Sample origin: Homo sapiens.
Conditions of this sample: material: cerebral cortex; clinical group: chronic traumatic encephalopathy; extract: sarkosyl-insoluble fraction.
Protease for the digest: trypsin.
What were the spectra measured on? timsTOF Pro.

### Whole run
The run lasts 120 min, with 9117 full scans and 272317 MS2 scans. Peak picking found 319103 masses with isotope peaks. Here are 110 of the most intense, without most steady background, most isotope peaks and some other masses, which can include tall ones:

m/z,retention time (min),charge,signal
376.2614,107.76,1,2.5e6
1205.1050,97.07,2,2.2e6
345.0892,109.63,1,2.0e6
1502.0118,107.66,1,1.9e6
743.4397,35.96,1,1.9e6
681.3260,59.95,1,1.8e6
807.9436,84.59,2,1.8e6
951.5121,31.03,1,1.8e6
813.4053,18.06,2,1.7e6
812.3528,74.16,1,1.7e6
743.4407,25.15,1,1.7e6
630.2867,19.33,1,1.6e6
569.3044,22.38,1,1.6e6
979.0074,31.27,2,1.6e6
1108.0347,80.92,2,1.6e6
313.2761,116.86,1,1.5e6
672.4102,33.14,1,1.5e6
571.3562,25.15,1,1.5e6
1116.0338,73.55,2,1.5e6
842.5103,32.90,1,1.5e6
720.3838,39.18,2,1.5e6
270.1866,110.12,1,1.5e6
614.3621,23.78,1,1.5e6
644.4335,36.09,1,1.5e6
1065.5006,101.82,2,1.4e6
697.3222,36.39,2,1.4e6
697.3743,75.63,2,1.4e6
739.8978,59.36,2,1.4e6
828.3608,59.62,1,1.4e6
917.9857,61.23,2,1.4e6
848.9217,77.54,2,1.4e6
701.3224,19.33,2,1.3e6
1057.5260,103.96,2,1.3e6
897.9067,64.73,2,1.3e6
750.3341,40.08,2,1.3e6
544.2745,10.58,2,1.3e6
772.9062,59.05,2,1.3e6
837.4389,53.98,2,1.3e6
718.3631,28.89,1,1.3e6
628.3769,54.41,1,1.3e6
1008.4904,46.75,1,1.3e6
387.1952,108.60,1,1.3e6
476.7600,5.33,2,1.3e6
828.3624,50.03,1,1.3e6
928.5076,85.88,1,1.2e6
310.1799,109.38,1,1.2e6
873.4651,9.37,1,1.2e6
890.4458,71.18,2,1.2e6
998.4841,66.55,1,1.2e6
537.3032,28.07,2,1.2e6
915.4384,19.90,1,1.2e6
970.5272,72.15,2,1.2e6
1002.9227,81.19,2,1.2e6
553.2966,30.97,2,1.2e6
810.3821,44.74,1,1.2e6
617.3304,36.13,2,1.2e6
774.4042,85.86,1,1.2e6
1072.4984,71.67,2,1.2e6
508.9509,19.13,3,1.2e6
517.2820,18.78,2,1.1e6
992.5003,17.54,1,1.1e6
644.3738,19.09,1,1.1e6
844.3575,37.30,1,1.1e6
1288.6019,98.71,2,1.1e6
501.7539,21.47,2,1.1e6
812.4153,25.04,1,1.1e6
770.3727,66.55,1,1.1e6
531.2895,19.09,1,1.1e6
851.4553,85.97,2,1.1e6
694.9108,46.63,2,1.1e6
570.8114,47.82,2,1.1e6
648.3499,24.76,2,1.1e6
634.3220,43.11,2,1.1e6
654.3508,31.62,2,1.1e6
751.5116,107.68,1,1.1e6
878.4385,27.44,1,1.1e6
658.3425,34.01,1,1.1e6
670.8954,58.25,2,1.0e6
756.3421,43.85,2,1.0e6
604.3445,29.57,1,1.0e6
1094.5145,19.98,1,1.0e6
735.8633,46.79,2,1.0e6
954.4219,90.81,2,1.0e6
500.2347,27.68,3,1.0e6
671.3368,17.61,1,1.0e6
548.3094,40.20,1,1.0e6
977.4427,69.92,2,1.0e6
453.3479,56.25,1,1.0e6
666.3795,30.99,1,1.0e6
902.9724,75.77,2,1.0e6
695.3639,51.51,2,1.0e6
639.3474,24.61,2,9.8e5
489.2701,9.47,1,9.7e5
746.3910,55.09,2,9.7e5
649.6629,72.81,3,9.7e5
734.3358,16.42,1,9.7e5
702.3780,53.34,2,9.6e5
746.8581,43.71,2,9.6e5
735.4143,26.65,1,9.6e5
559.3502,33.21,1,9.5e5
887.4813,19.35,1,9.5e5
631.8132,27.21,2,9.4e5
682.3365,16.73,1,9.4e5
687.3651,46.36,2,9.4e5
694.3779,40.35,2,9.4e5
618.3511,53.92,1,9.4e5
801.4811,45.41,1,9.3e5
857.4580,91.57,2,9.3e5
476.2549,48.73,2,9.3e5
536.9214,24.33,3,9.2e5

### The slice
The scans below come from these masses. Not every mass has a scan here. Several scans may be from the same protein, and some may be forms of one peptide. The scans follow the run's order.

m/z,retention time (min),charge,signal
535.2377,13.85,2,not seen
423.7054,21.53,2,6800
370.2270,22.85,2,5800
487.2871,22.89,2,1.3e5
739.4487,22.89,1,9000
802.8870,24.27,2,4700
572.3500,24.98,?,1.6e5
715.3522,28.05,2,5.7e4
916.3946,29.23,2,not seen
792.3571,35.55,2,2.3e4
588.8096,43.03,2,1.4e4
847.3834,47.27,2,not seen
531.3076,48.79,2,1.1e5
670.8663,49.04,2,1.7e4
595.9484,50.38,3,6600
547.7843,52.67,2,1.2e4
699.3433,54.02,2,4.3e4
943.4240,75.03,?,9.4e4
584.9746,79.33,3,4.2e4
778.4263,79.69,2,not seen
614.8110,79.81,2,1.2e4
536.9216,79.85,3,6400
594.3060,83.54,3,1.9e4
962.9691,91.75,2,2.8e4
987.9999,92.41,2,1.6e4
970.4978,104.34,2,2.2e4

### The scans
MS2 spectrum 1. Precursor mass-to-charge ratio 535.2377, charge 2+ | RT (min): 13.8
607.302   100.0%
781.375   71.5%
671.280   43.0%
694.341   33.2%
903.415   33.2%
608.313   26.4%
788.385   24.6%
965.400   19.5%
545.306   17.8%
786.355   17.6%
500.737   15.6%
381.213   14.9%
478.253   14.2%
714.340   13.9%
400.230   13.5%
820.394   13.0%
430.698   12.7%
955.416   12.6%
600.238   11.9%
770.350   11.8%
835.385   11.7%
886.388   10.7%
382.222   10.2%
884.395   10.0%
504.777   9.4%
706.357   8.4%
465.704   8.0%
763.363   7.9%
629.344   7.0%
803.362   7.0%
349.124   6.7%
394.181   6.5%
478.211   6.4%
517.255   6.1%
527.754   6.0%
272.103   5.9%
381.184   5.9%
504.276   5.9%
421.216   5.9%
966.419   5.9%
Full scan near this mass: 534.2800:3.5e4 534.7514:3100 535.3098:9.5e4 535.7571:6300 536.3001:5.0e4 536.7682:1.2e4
Candidates:
1. NC(+71.04)SSPEFSK (prob. 99%)
Protein: Copine-1 (CPNE1, Q99829)
What each peak is: 607.302 is y_5+, 781.375 is y_7+, 694.341 is y_6+, 381.213 is y_3+, 955.416 is y_8+, 763.363 is y_7-H2O+, 478.211 is y_8++

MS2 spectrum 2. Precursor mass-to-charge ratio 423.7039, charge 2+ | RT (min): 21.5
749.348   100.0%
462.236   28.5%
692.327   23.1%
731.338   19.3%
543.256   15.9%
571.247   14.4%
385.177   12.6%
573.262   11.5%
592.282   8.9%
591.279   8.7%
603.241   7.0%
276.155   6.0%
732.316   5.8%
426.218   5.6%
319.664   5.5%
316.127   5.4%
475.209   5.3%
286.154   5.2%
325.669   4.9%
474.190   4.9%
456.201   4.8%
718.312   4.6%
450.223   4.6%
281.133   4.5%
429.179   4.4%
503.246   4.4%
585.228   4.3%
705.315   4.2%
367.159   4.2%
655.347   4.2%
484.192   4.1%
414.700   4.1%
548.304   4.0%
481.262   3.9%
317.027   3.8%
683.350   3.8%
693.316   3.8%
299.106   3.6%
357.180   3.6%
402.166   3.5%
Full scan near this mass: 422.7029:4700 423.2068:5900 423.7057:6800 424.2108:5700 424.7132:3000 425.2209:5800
Candidates:
1. PGTEWEK (prob. 99%)
Protein: Clathrin light chain B (CLTB, P09497)
What each peak is: 749.348 is y_6+, 462.236 is y_3+, 692.327 is y_5+, 731.338 is y_6-H2O+, 543.256 is a_5+, 571.247 is b_5+, 385.177 is b_4+, 591.279 is y_4+, 276.155 is y_2+, 732.316 is y_6-NH3+, 316.127 is internal EW, 367.159 is b_4-H2O+, 414.700 is p-H2O++, 357.180 is a_4+

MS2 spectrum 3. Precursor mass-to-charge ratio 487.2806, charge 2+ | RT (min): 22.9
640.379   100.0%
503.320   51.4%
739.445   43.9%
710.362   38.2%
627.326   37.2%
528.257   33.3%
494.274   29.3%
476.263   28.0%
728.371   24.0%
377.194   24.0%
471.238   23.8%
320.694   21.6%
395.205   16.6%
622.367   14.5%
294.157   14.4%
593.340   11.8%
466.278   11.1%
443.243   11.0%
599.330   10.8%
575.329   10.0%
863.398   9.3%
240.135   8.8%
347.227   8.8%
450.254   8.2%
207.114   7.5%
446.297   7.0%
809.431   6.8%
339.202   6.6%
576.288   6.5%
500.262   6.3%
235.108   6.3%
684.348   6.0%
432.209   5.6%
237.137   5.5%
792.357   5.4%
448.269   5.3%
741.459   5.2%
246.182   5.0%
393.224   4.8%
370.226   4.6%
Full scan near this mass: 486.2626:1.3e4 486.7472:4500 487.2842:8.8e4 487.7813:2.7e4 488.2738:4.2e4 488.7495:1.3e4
Candidates:
1. SFVHGVTVK (prob. 99%)
Protein: Gamma-aminobutyric acid receptor subunit beta-2 (GABRB2, P47870) (or a close relative)
What each peak is: 640.379 is y_6+, 503.320 is y_5+, 739.445 is y_7+, 710.362 is b_7-H2O+, 627.326 is b_6+, 528.257 is b_5+, 728.371 is b_7+, 471.238 is b_4+, 320.694 is y_6++, 395.205 is internal HGVT, 622.367 is y_6-H2O+, 294.157 is internal VHG, 443.243 is a_4+, 599.330 is a_6+, 347.227 is y_3+, 207.114 is a_2+, 446.297 is y_4+, 809.431 is b_8-H2O+, 500.262 is a_5+, 235.108 is b_2+, 237.137 is internal VH, 246.182 is y_2+, 393.224 is internal VHGV, 370.226 is y_7++

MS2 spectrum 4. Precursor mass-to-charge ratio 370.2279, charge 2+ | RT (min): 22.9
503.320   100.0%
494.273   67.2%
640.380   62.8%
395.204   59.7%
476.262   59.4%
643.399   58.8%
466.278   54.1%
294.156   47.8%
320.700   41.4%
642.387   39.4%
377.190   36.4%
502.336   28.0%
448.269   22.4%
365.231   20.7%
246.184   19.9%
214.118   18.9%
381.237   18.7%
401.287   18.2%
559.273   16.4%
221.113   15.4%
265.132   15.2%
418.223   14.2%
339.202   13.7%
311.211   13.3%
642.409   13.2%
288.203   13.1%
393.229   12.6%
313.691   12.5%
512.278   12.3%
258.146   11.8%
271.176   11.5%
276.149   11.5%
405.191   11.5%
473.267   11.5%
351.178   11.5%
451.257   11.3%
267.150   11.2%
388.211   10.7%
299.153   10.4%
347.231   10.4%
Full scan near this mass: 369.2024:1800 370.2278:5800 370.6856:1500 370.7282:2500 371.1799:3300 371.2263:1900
Compared with scan 3, the neutral mass is about 234.11 Da lighter. Recurring here: scan 3's y_2+, y_3+, y_5+ and y_6+. Shifted by that mass: scan 3's b_5+ to 294.156 (b_3+ here), b_6+ to 393.229 (b_4+ here), b_7+ to 494.273 (b_5+ here).
Candidates:
1. VHGVTVK (prob. 95%)
Protein: Gamma-aminobutyric acid receptor subunit beta-2 (GABRB2, P47870) (or a close relative)
What each peak is: 503.320 is y_5+, 494.273 is b_5+, 640.380 is y_6+, 395.204 is internal HGVT, 476.262 is b_5-H2O+, 466.278 is a_5+, 294.156 is b_3+, 365.231 is a_4+, 246.184 is y_2+, 393.229 is b_4+, 258.146 is internal GVT, 276.149 is b_3-H2O+, 347.231 is y_3+

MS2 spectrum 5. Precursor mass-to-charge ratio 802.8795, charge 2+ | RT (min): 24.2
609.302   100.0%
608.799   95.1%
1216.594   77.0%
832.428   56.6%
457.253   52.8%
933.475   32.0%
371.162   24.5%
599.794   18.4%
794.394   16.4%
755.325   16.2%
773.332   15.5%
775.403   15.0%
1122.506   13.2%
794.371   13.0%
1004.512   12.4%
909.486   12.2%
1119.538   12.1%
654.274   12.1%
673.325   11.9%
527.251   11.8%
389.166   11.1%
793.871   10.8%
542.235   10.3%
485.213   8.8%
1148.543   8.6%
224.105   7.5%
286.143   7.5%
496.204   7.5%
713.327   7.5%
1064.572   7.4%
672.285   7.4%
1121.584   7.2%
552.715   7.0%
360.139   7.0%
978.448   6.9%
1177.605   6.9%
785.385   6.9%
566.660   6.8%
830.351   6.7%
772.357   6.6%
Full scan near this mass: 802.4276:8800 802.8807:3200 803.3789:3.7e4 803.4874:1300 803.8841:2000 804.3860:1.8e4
Candidates:
1. GTTEPDATGGGSGSLAAR (prob. 90%)
Protein: Ankyrin repeat domain-containing protein SOWAHA (SOWAHA, Q2M3V2)
What each peak is: 609.302 is y_14++ isotope, 608.799 is y_14++, 1216.594 is y_14+, 832.428 is y_10+, 933.475 is y_11+, 599.794 is y_14-H2O++, 755.325 is b_8-H2O+, 773.332 is b_8+, 775.403 is y_9+, 794.371 is p-NH3++, 1004.512 is y_12+, 1119.538 is y_13+, 654.274 is b_7-H2O+, 673.325 is y_15++, 389.166 is b_4+, 793.871 is p-H2O++, 672.285 is b_7+, 830.351 is b_9+

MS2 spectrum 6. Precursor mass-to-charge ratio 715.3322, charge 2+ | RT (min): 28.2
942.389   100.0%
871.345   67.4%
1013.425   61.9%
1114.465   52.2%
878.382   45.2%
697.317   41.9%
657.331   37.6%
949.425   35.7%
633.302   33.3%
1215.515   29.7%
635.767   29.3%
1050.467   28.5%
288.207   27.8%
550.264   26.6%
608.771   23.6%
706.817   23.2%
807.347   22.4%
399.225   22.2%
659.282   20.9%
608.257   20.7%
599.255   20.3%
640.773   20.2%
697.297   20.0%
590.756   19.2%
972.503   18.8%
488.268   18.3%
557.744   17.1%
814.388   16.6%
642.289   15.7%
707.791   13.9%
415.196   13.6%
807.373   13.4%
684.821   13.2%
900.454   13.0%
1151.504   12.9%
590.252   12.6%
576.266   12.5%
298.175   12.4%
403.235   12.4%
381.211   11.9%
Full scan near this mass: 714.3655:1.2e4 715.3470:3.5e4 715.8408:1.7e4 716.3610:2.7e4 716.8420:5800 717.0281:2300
Candidates:
1. ITTTAAC(+71.04)M(+15.99)M(+15.99)DLR (prob. 99%)
Protein: Gamma-aminobutyric acid receptor subunit beta-2 (GABRB2, P47870) (or a close relative)
What each peak is: 942.389 is y_7+, 871.345 is y_6+, 1013.425 is y_8+, 1114.465 is y_9+, 878.382 is y_7-CH4SO+, 949.425 is y_8-CH4SO+, 633.302 is y_5-CH4SO+, 1215.515 is y_10+, 1050.467 is y_9-CH4SO+, 288.207 is y_2+, 550.264 is y_4+, 706.817 is p-NH3++, 807.347 is y_6-CH4SO+, 399.225 is b_4-H2O+, 608.257 is y_10++, 599.255 is y_10-H2O++, 697.297 is y_5+, 488.268 is b_5+, 557.744 is y_9++, 576.266 is y_10-CH4SO++, 298.175 is b_3-H2O+, 403.235 is y_3+

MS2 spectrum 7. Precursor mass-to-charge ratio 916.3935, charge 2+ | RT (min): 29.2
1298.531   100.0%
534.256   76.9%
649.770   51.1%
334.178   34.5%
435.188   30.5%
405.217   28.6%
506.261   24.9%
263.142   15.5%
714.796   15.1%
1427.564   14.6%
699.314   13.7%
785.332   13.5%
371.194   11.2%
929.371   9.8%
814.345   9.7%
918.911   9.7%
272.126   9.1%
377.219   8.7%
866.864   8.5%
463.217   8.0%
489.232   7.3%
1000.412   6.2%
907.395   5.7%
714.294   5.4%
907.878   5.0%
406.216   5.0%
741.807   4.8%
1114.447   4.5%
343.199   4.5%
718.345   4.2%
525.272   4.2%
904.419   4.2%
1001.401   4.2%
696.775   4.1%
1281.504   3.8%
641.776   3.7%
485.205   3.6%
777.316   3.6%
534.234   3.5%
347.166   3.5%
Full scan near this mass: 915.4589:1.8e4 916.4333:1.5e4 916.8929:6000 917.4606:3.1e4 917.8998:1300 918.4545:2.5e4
Candidates:
1. VYAAEPSNADDC(+71.04)YQSK (prob. 99%)
Protein: Serine racemase (SRR, Q9GZT4)
What each peak is: 1298.531 is y_11+, 534.256 is b_5+, 649.770 is y_11++, 334.178 is b_3+, 435.188 is internal YAAE, 405.217 is b_4+, 506.261 is a_5+, 263.142 is b_2+, 1427.564 is y_12+, 699.314 is y_5+, 785.332 is y_14++, 929.371 is y_7+, 814.345 is y_6+, 272.126 is internal AAE, 377.219 is a_4+, 866.864 is y_15++, 1000.412 is y_8+, 907.395 is p-H2O++, 714.294 is y_12++, 907.878 is p-NH3++, 1114.447 is y_9+, 718.345 is b_7+, 525.272 is y_4+, 1281.504 is y_11-NH3+, 485.205 is internal PSNAD

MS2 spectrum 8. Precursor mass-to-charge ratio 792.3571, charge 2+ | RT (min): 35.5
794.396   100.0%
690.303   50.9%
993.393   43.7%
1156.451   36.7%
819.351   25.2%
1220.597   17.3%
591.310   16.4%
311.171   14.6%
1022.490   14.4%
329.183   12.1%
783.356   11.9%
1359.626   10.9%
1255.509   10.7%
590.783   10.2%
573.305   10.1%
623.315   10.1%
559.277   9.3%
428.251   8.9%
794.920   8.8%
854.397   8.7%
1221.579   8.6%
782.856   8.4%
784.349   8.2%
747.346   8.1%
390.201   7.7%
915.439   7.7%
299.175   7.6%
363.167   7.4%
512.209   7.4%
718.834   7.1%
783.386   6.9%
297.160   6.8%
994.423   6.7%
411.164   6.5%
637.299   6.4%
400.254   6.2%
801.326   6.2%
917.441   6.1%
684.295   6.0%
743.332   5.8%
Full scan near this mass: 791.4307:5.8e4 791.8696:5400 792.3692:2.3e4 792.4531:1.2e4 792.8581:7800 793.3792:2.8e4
Candidates:
1. GASIVYC(+71.04)EPSDESR (prob. 90%)
Protein: Serine racemase (SRR, Q9GZT4)
What each peak is: 690.303 is y_6+, 993.393 is y_8+, 1156.451 is y_9+, 819.351 is y_7+, 591.310 is b_6+, 311.171 is b_4-H2O+, 329.183 is b_4+, 783.356 is p-H2O++, 1255.509 is y_10+, 573.305 is b_6-H2O+, 428.251 is b_5+, 747.346 is b_7-H2O+, 400.254 is a_5+, 801.326 is y_7-H2O+

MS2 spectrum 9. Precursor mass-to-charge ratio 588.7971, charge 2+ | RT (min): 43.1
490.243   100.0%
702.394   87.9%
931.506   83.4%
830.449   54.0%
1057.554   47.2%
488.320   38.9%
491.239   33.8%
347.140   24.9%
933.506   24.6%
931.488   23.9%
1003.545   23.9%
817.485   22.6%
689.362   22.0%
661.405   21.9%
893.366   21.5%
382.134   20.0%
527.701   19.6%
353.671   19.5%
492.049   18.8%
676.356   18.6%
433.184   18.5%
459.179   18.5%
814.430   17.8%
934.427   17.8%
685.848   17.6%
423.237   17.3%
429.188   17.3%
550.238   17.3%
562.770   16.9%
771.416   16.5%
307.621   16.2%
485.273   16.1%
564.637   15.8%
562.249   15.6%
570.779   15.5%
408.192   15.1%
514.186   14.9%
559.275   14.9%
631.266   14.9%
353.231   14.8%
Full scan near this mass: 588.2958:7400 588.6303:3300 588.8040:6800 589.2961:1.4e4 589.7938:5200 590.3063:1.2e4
Candidates:
1. C(+71.04)ATQLVWER (prob. 95%)
Protein: Serine racemase (SRR, Q9GZT4)
What each peak is: 490.243 is y_3+, 702.394 is y_5+, 931.506 is y_7+, 830.449 is y_6+, 347.140 is b_3+

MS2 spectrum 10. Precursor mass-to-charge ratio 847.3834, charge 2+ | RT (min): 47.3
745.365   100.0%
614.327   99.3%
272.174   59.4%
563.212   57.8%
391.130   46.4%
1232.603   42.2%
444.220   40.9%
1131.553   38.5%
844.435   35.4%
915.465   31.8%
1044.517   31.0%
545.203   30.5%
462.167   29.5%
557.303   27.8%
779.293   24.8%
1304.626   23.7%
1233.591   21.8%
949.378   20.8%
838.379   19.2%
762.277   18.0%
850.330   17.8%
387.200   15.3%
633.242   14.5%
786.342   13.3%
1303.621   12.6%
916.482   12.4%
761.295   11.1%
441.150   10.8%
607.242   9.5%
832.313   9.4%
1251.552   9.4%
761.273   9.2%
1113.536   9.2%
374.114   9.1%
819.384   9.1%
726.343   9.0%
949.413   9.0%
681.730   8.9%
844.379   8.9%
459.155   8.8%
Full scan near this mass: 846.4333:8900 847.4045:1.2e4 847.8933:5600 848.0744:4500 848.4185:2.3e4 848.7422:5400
Candidates:
1. NEM(+15.99)ATSEAVMGLGDPR (prob. 99%)
Protein: Gamma-aminobutyric acid receptor subunit beta-2 (GABRB2, P47870)
What each peak is: 745.365 is y_7+, 614.327 is y_6+, 272.174 is y_2+, 563.212 is b_5+, 391.130 is b_3+, 1232.603 is y_12+, 444.220 is y_4+, 1131.553 is y_11+, 844.435 is y_8+, 915.465 is y_9+, 1044.517 is y_10+, 545.203 is b_5-H2O+, 462.167 is b_4+, 557.303 is y_5+, 779.293 is b_7+, 949.378 is b_9+, 838.379 is p-H2O++, 850.330 is b_8+, 387.200 is y_3+, 1303.621 is y_13+, 832.313 is b_8-H2O+, 761.273 is b_7-H2O+, 1113.536 is y_11-H2O+

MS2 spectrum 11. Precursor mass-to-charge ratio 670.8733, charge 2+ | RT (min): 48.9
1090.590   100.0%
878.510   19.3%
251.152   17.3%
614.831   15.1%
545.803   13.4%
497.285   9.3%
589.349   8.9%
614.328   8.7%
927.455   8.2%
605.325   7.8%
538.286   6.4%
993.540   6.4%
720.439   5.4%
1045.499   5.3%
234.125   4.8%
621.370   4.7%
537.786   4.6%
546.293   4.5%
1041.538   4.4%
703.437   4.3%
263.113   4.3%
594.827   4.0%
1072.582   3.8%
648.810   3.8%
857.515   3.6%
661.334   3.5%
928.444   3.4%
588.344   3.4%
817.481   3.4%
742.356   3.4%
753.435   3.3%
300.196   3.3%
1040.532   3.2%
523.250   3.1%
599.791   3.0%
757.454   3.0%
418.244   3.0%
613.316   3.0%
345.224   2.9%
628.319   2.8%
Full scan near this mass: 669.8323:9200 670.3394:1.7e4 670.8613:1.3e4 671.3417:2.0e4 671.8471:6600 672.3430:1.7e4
Candidates:
1. LHPDGTVLYGLR (prob. 99%)
Protein: Gamma-aminobutyric acid receptor subunit beta-2 (GABRB2, P47870) (or a close relative)
What each peak is: 1090.590 is y_10+, 878.510 is y_8+, 251.152 is b_2+, 545.803 is y_10++, 614.328 is y_11++, 605.325 is y_11-H2O++, 993.540 is y_9+, 720.439 is y_6+, 621.370 is y_5+, 1072.582 is y_10-H2O+, 345.224 is y_3+

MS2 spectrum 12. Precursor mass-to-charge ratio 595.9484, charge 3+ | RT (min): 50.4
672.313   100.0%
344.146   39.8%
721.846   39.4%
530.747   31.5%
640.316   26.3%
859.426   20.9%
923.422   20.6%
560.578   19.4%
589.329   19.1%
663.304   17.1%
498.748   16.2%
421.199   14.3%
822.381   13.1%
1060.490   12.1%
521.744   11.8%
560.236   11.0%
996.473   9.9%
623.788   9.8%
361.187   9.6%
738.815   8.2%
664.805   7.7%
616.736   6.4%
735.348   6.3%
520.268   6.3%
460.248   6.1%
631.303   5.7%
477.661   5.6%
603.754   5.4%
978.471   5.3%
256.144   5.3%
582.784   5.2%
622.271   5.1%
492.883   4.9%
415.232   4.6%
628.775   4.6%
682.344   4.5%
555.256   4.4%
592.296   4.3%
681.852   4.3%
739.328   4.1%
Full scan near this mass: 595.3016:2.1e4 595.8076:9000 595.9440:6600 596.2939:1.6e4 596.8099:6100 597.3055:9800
Candidates:
1. DDIVPWHTSM(+15.99)QVADR (prob. 99%)
Protein: Palmitoyl-protein thioesterase ABHD10, mitochondrial (ABHD10, Q9NUJ1)
What each peak is: 672.313 is y_11++, 344.146 is b_3+, 721.846 is y_12++, 530.747 is y_9++, 640.316 is y_11-CH4SO++, 859.426 is y_8-CH4SO+, 923.422 is y_8+, 663.304 is y_11-H2O++, 498.748 is y_9-CH4SO++, 421.199 is internal PWH, 822.381 is y_7+, 1060.490 is y_9+, 521.744 is y_9-H2O++, 623.788 is y_10++, 361.187 is y_3+, 735.348 is y_6+, 520.268 is internal VPWH, 460.248 is y_4+

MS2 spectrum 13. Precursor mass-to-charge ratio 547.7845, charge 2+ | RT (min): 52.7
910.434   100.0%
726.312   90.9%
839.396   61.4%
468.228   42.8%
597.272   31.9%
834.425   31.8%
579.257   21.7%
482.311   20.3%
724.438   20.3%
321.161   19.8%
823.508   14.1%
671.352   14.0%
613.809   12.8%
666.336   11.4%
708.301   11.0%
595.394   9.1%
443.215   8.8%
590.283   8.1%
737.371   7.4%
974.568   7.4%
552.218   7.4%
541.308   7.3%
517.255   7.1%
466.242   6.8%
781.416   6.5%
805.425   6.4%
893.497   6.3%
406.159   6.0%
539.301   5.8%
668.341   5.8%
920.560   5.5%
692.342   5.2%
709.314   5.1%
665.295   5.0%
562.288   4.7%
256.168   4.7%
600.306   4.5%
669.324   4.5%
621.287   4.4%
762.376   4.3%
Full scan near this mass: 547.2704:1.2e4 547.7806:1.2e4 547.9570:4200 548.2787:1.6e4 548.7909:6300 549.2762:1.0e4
Candidates:
1. ALAIEEFC(+71.04)K (prob. 99%)
Protein: Palmitoyl-protein thioesterase ABHD10, mitochondrial (ABHD10, Q9NUJ1)
What each peak is: 910.434 is y_7+, 726.312 is y_5+, 839.396 is y_6+, 468.228 is y_3+, 597.272 is y_4+, 579.257 is y_4-H2O+, 321.161 is y_2+, 708.301 is y_5-H2O+, 443.215 is internal AIEE, 406.159 is internal EEF, 256.168 is b_3+

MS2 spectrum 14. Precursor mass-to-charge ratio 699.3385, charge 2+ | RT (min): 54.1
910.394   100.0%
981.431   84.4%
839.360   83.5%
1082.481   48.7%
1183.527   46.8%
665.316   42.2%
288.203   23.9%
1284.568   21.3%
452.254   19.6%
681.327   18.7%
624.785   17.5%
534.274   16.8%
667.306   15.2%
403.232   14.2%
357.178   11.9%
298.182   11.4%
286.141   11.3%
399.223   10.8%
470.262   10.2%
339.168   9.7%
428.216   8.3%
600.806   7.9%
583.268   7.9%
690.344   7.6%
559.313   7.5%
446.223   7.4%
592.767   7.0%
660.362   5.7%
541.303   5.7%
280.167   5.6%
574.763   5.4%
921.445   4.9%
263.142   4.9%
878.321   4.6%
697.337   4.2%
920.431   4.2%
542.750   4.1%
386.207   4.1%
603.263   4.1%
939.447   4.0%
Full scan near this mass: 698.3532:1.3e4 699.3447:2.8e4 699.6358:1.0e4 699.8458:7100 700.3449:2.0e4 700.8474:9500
Against scan 6, this peptide measures about 31.99 Da lighter. Shared peaks include that scan's y_2+ and y_3+. Moved by the same mass: scan 6's y_5+ to 665.316, y_6+ to 839.360, y_7+ to 910.394, y_8+ to 981.431, y_9+ to 1082.481.
Candidates:
1. ITTTAAC(+71.04)MMDLR (prob. 99%)
Protein: Gamma-aminobutyric acid receptor subunit beta-2 (GABRB2, P47870) (or a close relative)
What each peak is: 910.394 is y_7+, 981.431 is y_8+, 839.360 is y_6+, 1082.481 is y_9+, 1183.527 is y_10+, 665.316 is y_5+, 288.203 is y_2+, 1284.568 is y_11+, 534.274 is y_4+, 403.232 is y_3+, 399.223 is b_4-H2O+, 470.262 is b_5-H2O+, 583.268 is y_10-H2O++, 559.313 is b_6+, 541.303 is b_6-H2O+, 386.207 is y_3-NH3+

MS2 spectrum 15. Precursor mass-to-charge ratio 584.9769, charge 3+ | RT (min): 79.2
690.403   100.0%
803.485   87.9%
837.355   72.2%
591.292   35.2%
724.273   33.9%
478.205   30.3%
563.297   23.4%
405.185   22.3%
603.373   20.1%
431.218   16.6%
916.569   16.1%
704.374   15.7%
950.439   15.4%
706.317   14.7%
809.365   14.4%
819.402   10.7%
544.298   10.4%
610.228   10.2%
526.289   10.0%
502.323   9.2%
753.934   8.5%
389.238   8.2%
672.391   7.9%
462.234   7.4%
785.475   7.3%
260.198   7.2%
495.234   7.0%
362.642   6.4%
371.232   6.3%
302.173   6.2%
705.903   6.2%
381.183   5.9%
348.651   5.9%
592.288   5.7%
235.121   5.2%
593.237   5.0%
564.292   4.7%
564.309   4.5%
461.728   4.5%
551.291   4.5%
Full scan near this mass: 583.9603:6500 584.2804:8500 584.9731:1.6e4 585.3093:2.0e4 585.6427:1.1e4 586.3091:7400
Candidates:
1. MDPHENILLSTLEIK (prob. 99%)
Protein: Gamma-aminobutyric acid receptor subunit beta-2 (GABRB2, P47870)
What each peak is: 690.403 is y_6+, 803.485 is y_7+, 837.355 is b_7+, 591.292 is internal PHENI, 724.273 is b_6+, 478.205 is internal PHEN, 603.373 is y_5+, 916.569 is y_8+, 704.374 is internal PHENIL, 950.439 is b_8+, 809.365 is a_7+, 610.228 is b_5+, 502.323 is y_4+, 753.934 is y_13++, 389.238 is y_3+, 672.391 is y_6-H2O+, 785.475 is y_7-H2O+, 260.198 is y_2+, 362.642 is b_6++, 371.232 is y_3-H2O+, 302.173 is internal LST, 235.121 is internal PH

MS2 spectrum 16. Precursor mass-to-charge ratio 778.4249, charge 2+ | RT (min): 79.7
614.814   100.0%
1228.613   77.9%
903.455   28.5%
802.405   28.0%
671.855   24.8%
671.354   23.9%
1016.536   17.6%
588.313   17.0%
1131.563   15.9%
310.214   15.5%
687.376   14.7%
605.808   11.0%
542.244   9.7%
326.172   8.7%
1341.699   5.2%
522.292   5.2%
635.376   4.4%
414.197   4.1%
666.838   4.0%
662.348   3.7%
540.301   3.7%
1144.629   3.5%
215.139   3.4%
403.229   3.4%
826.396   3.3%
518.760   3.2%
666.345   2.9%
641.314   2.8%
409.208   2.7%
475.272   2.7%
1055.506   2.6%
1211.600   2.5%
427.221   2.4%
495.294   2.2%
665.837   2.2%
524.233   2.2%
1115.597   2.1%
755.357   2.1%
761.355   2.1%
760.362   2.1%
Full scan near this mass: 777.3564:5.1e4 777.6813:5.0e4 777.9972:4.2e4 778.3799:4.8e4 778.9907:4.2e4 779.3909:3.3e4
Candidates:
1. ITIPDLTDVNAIDR (prob. 99%)
Protein: Gamma-aminobutyric acid receptor subunit beta-2 (GABRB2, P47870)
What each peak is: 614.814 is y_11++, 1228.613 is y_11+, 903.455 is y_8+, 802.405 is y_7+, 671.855 is y_12++ isotope, 671.354 is y_12++, 1016.536 is y_9+, 588.313 is y_5+, 1131.563 is y_10+, 310.214 is b_3-H2O+, 687.376 is y_6+, 605.808 is y_11-H2O++, 542.244 is internal PDLTD, 326.172 is internal IPD, 1341.699 is y_12+, 522.292 is b_5-H2O+, 635.376 is b_6-H2O+, 414.197 is internal NAID, 662.348 is y_12-H2O++, 540.301 is b_5+, 215.139 is b_2+, 403.229 is y_3+, 641.314 is internal PDLTDV, 1211.600 is y_11-NH3+, 427.221 is internal TIPD

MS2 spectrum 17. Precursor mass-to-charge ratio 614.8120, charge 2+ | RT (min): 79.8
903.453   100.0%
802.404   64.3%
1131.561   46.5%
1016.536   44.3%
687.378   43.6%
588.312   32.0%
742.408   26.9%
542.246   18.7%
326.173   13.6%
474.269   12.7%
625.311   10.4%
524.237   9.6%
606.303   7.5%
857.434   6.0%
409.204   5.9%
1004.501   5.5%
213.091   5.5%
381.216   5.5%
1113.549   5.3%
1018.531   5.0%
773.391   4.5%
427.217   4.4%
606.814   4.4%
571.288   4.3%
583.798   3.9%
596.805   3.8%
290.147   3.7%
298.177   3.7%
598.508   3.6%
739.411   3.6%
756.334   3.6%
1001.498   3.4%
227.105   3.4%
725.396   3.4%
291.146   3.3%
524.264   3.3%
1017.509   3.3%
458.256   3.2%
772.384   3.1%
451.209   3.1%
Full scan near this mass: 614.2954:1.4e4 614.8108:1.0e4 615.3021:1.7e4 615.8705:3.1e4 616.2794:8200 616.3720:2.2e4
Against scan 16, this peptide measures about 327.23 Da lighter. Shared peaks include that scan's y_5+, y_6+, y_7+, y_8+, y_9+ and y_10+.
Candidates:
1. PDLTDVNAIDR (prob. 99%)
Protein: Gamma-aminobutyric acid receptor subunit beta-2 (GABRB2, P47870) (or a close relative)
What each peak is: 903.453 is y_8+, 802.404 is y_7+, 1131.561 is y_10+, 1016.536 is y_9+, 687.378 is y_6+, 588.312 is y_5+, 542.246 is b_5+, 326.173 is b_3+, 474.269 is y_4+, 524.237 is b_5-H2O+, 606.303 is p-NH3++, 409.204 is b_4-H2O+, 213.091 is b_2+, 1113.549 is y_10-H2O+, 427.217 is b_4+, 571.288 is y_5-NH3+, 290.147 is y_2+, 298.177 is a_3+

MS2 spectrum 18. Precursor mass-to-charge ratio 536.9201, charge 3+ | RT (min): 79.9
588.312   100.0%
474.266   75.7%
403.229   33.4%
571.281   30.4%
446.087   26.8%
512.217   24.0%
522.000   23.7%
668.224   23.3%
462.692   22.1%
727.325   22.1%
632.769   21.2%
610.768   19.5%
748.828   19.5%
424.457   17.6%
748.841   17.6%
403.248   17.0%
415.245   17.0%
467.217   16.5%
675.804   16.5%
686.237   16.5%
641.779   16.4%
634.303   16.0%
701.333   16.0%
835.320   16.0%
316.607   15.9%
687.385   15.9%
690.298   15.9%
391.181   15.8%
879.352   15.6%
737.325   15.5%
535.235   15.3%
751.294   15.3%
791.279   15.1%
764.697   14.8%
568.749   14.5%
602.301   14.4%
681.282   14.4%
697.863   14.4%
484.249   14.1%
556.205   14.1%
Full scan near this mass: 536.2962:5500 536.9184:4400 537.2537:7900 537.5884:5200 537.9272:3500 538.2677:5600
Candidates:
1. ITIPDLTDVNAIDR plus an iron(III) ion in place of three protons (+52.911 Da), site not determined (prob. 40%)
Protein: Gamma-aminobutyric acid receptor subunit beta-2 (GABRB2, P47870), if the peptide is right
What each peak is: 588.312 is y_5+, 474.266 is y_4+, 403.229 is y_3+, 571.281 is y_5-NH3+, 687.385 is y_6+, 535.235 is y_9++

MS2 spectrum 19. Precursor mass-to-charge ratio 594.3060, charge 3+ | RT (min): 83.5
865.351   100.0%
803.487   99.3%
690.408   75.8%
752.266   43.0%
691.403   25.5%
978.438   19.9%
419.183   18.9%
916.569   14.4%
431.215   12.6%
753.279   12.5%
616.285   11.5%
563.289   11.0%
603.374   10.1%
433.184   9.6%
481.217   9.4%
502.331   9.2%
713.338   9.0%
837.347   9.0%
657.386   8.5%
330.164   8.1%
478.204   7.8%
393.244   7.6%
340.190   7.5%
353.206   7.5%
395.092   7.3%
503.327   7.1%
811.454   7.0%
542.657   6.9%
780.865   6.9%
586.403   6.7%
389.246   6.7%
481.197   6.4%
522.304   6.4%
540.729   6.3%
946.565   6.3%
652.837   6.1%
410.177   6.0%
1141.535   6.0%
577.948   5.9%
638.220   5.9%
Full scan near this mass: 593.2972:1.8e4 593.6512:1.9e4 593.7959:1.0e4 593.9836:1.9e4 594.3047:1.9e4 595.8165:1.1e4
Compared with scan 15, the neutral mass is about 27.99 Da heavier. Shared peaks include scan 15's y_3+, y_4+, y_5+, y_6+, y_7+ and y_8+. Moved by the same mass: scan 15's b_5+ to 638.220, b_6+ to 752.266, b_7+ to 865.351, b_8+ to 978.438.
Candidates:
1. (+27.99)-MDPHENILLSTLEIK (prob. 80%)
Protein: Gamma-aminobutyric acid receptor subunit beta-2 (GABRB2, P47870), if the peptide is right
What each peak is: 865.351 is b_7+, 803.487 is y_7+, 690.408 is y_6+, 752.266 is b_6+, 978.438 is b_8+, 916.569 is y_8+, 431.215 is internal STLE, 603.374 is y_5+, 433.184 is b_7++, 481.217 is b_8-NH3++, 502.331 is y_4+, 478.204 is internal PHEN, 393.244 is y_7-H2O++, 811.454 is y_14++, 389.246 is y_3+, 638.220 is b_5+

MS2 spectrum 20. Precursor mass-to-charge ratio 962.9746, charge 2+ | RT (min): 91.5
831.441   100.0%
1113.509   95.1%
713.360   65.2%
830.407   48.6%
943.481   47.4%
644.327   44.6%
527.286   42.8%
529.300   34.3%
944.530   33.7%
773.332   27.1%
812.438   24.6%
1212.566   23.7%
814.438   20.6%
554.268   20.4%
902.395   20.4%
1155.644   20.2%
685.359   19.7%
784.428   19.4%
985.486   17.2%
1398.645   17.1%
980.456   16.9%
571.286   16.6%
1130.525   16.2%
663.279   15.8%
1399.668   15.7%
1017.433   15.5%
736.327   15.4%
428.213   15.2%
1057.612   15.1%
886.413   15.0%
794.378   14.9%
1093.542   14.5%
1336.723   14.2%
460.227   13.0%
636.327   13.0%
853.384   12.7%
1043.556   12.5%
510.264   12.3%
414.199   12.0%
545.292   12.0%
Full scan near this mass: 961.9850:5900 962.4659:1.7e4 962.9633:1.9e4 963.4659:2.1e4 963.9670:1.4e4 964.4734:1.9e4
Candidates:
1. VADQLWVPDTYFLN(+0.98)DK (prob. 35%)
Protein: Gamma-aminobutyric acid receptor subunit beta-2 (GABRB2, P47870) (or a close relative), if the peptide is right
What each peak is: 1113.509 is y_9+, 713.360 is b_6+, 527.286 is b_5+, 812.438 is b_7+, 1212.566 is y_10+, 1398.645 is y_11+, 428.213 is internal ADQL, 510.264 is b_5-NH3+, 414.199 is b_4+

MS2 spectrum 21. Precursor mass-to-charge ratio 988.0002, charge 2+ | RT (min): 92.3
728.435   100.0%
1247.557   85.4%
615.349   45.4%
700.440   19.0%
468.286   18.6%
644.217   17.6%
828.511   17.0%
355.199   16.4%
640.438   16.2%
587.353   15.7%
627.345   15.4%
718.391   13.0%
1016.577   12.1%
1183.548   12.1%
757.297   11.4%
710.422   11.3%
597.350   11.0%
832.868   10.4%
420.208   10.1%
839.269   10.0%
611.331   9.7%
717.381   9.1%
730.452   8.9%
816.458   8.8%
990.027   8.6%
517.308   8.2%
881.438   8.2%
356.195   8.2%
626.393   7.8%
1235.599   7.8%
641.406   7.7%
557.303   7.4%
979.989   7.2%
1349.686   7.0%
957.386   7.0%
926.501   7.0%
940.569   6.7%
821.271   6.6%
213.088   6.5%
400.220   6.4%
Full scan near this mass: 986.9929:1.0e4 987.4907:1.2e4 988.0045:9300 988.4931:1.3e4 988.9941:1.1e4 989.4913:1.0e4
Candidates: unassigned

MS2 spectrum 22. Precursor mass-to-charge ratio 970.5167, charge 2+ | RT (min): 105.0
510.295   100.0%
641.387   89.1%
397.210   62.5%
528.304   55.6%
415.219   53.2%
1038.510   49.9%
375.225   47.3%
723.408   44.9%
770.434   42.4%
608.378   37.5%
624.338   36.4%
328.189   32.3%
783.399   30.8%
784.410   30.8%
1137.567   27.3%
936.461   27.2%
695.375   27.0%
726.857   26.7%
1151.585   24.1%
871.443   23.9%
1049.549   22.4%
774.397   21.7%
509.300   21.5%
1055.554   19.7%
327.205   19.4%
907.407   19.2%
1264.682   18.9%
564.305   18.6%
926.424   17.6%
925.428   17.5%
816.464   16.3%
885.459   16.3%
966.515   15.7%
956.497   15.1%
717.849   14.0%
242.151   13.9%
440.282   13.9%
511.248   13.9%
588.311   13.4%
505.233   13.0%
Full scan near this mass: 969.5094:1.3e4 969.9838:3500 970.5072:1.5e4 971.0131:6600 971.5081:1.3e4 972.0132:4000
Candidates:
1. DVLSIIDDLADGPQILVGS (prob. 99%)
Protein: Palmitoyl-protein thioesterase ABHD10, mitochondrial (ABHD10, Q9NUJ1)
What each peak is: 510.295 is b_5-H2O+, 641.387 is b_6+, 397.210 is b_4-H2O+, 528.304 is b_5+, 415.219 is b_4+, 375.225 is y_4+, 770.434 is y_8+, 608.378 is internal PQILVG, 328.189 is b_3+, 871.443 is b_8+, 1055.554 is b_10+, 885.459 is y_9+, 966.515 is b_9-H2O+, 956.497 is y_10+, 242.151 is internal QI

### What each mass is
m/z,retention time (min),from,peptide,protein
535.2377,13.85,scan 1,NC(+71.04)SSPEFSK,CPNE1
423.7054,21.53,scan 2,PGTEWEK,CLTB
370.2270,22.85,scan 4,VHGVTVK,GABRB2 (or a close relative)
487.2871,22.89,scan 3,SFVHGVTVK,GABRB2 (or a close relative)
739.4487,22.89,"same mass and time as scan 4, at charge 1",VHGVTVK,GABRB2 (or a close relative)
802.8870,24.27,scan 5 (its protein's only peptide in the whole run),GTTEPDATGGGSGSLAAR,SOWAHA (rests on one peptide)
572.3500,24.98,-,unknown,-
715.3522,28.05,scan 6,ITTTAAC(+71.04)M(+15.99)M(+15.99)DLR,GABRB2 (or a close relative)
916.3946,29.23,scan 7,VYAAEPSNADDC(+71.04)YQSK,SRR
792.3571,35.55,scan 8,GASIVYC(+71.04)EPSDESR,SRR
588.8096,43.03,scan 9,C(+71.04)ATQLVWER,SRR
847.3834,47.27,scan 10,NEM(+15.99)ATSEAVMGLGDPR,GABRB2
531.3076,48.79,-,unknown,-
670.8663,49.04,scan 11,LHPDGTVLYGLR,GABRB2 (or a close relative)
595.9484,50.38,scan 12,DDIVPWHTSM(+15.99)QVADR,ABHD10
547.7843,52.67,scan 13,ALAIEEFC(+71.04)K,ABHD10
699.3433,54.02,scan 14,ITTTAAC(+71.04)MMDLR,GABRB2 (or a close relative)
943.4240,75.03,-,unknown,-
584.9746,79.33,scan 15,MDPHENILLSTLEIK,GABRB2
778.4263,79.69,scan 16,ITIPDLTDVNAIDR,GABRB2
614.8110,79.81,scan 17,PDLTDVNAIDR,GABRB2 (or a close relative)
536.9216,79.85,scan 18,ITIPDLTDVNAIDR with an iron(III) ion in place of three protons (+52.911 Da); the site is not settled (only a guess),"GABRB2, if the peptide is right"
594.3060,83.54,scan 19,(+27.99)-MDPHENILLSTLEIK (uncertain),"GABRB2, if the peptide is right"
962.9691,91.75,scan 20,VADQLWVPDTYFLN(+0.98)DK (only a guess),"GABRB2 (or a close relative), if the peptide is right"
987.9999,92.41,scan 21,unknown,-
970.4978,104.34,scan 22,DVLSIIDDLADGPQILVGS,ABHD10

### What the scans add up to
- Scans 3, 4, 6, 10, 11, 14, 15, 16 and 17: 8 peptides of Gamma-aminobutyric acid receptor subunit beta-2 (GABRB2, P47870). These scans cover residues 128-136, 142-165, 398-428 and 476-489 of its 512 residues. 5 of the peptides could also come from a close relative. Scans 18, 19 and 20 may belong here too.
- Scans 7, 8 and 9: 3 peptides of Serine racemase (SRR, Q9GZT4). These scans cover residues 122-135, 206-221 and 269-277 of its 340 residues.
- Scans 12, 13 and 22: 3 peptides of Palmitoyl-protein thioesterase ABHD10, mitochondrial (ABHD10, Q9NUJ1). These scans cover residues 93-101, 133-151 and 249-263 of its 306 residues.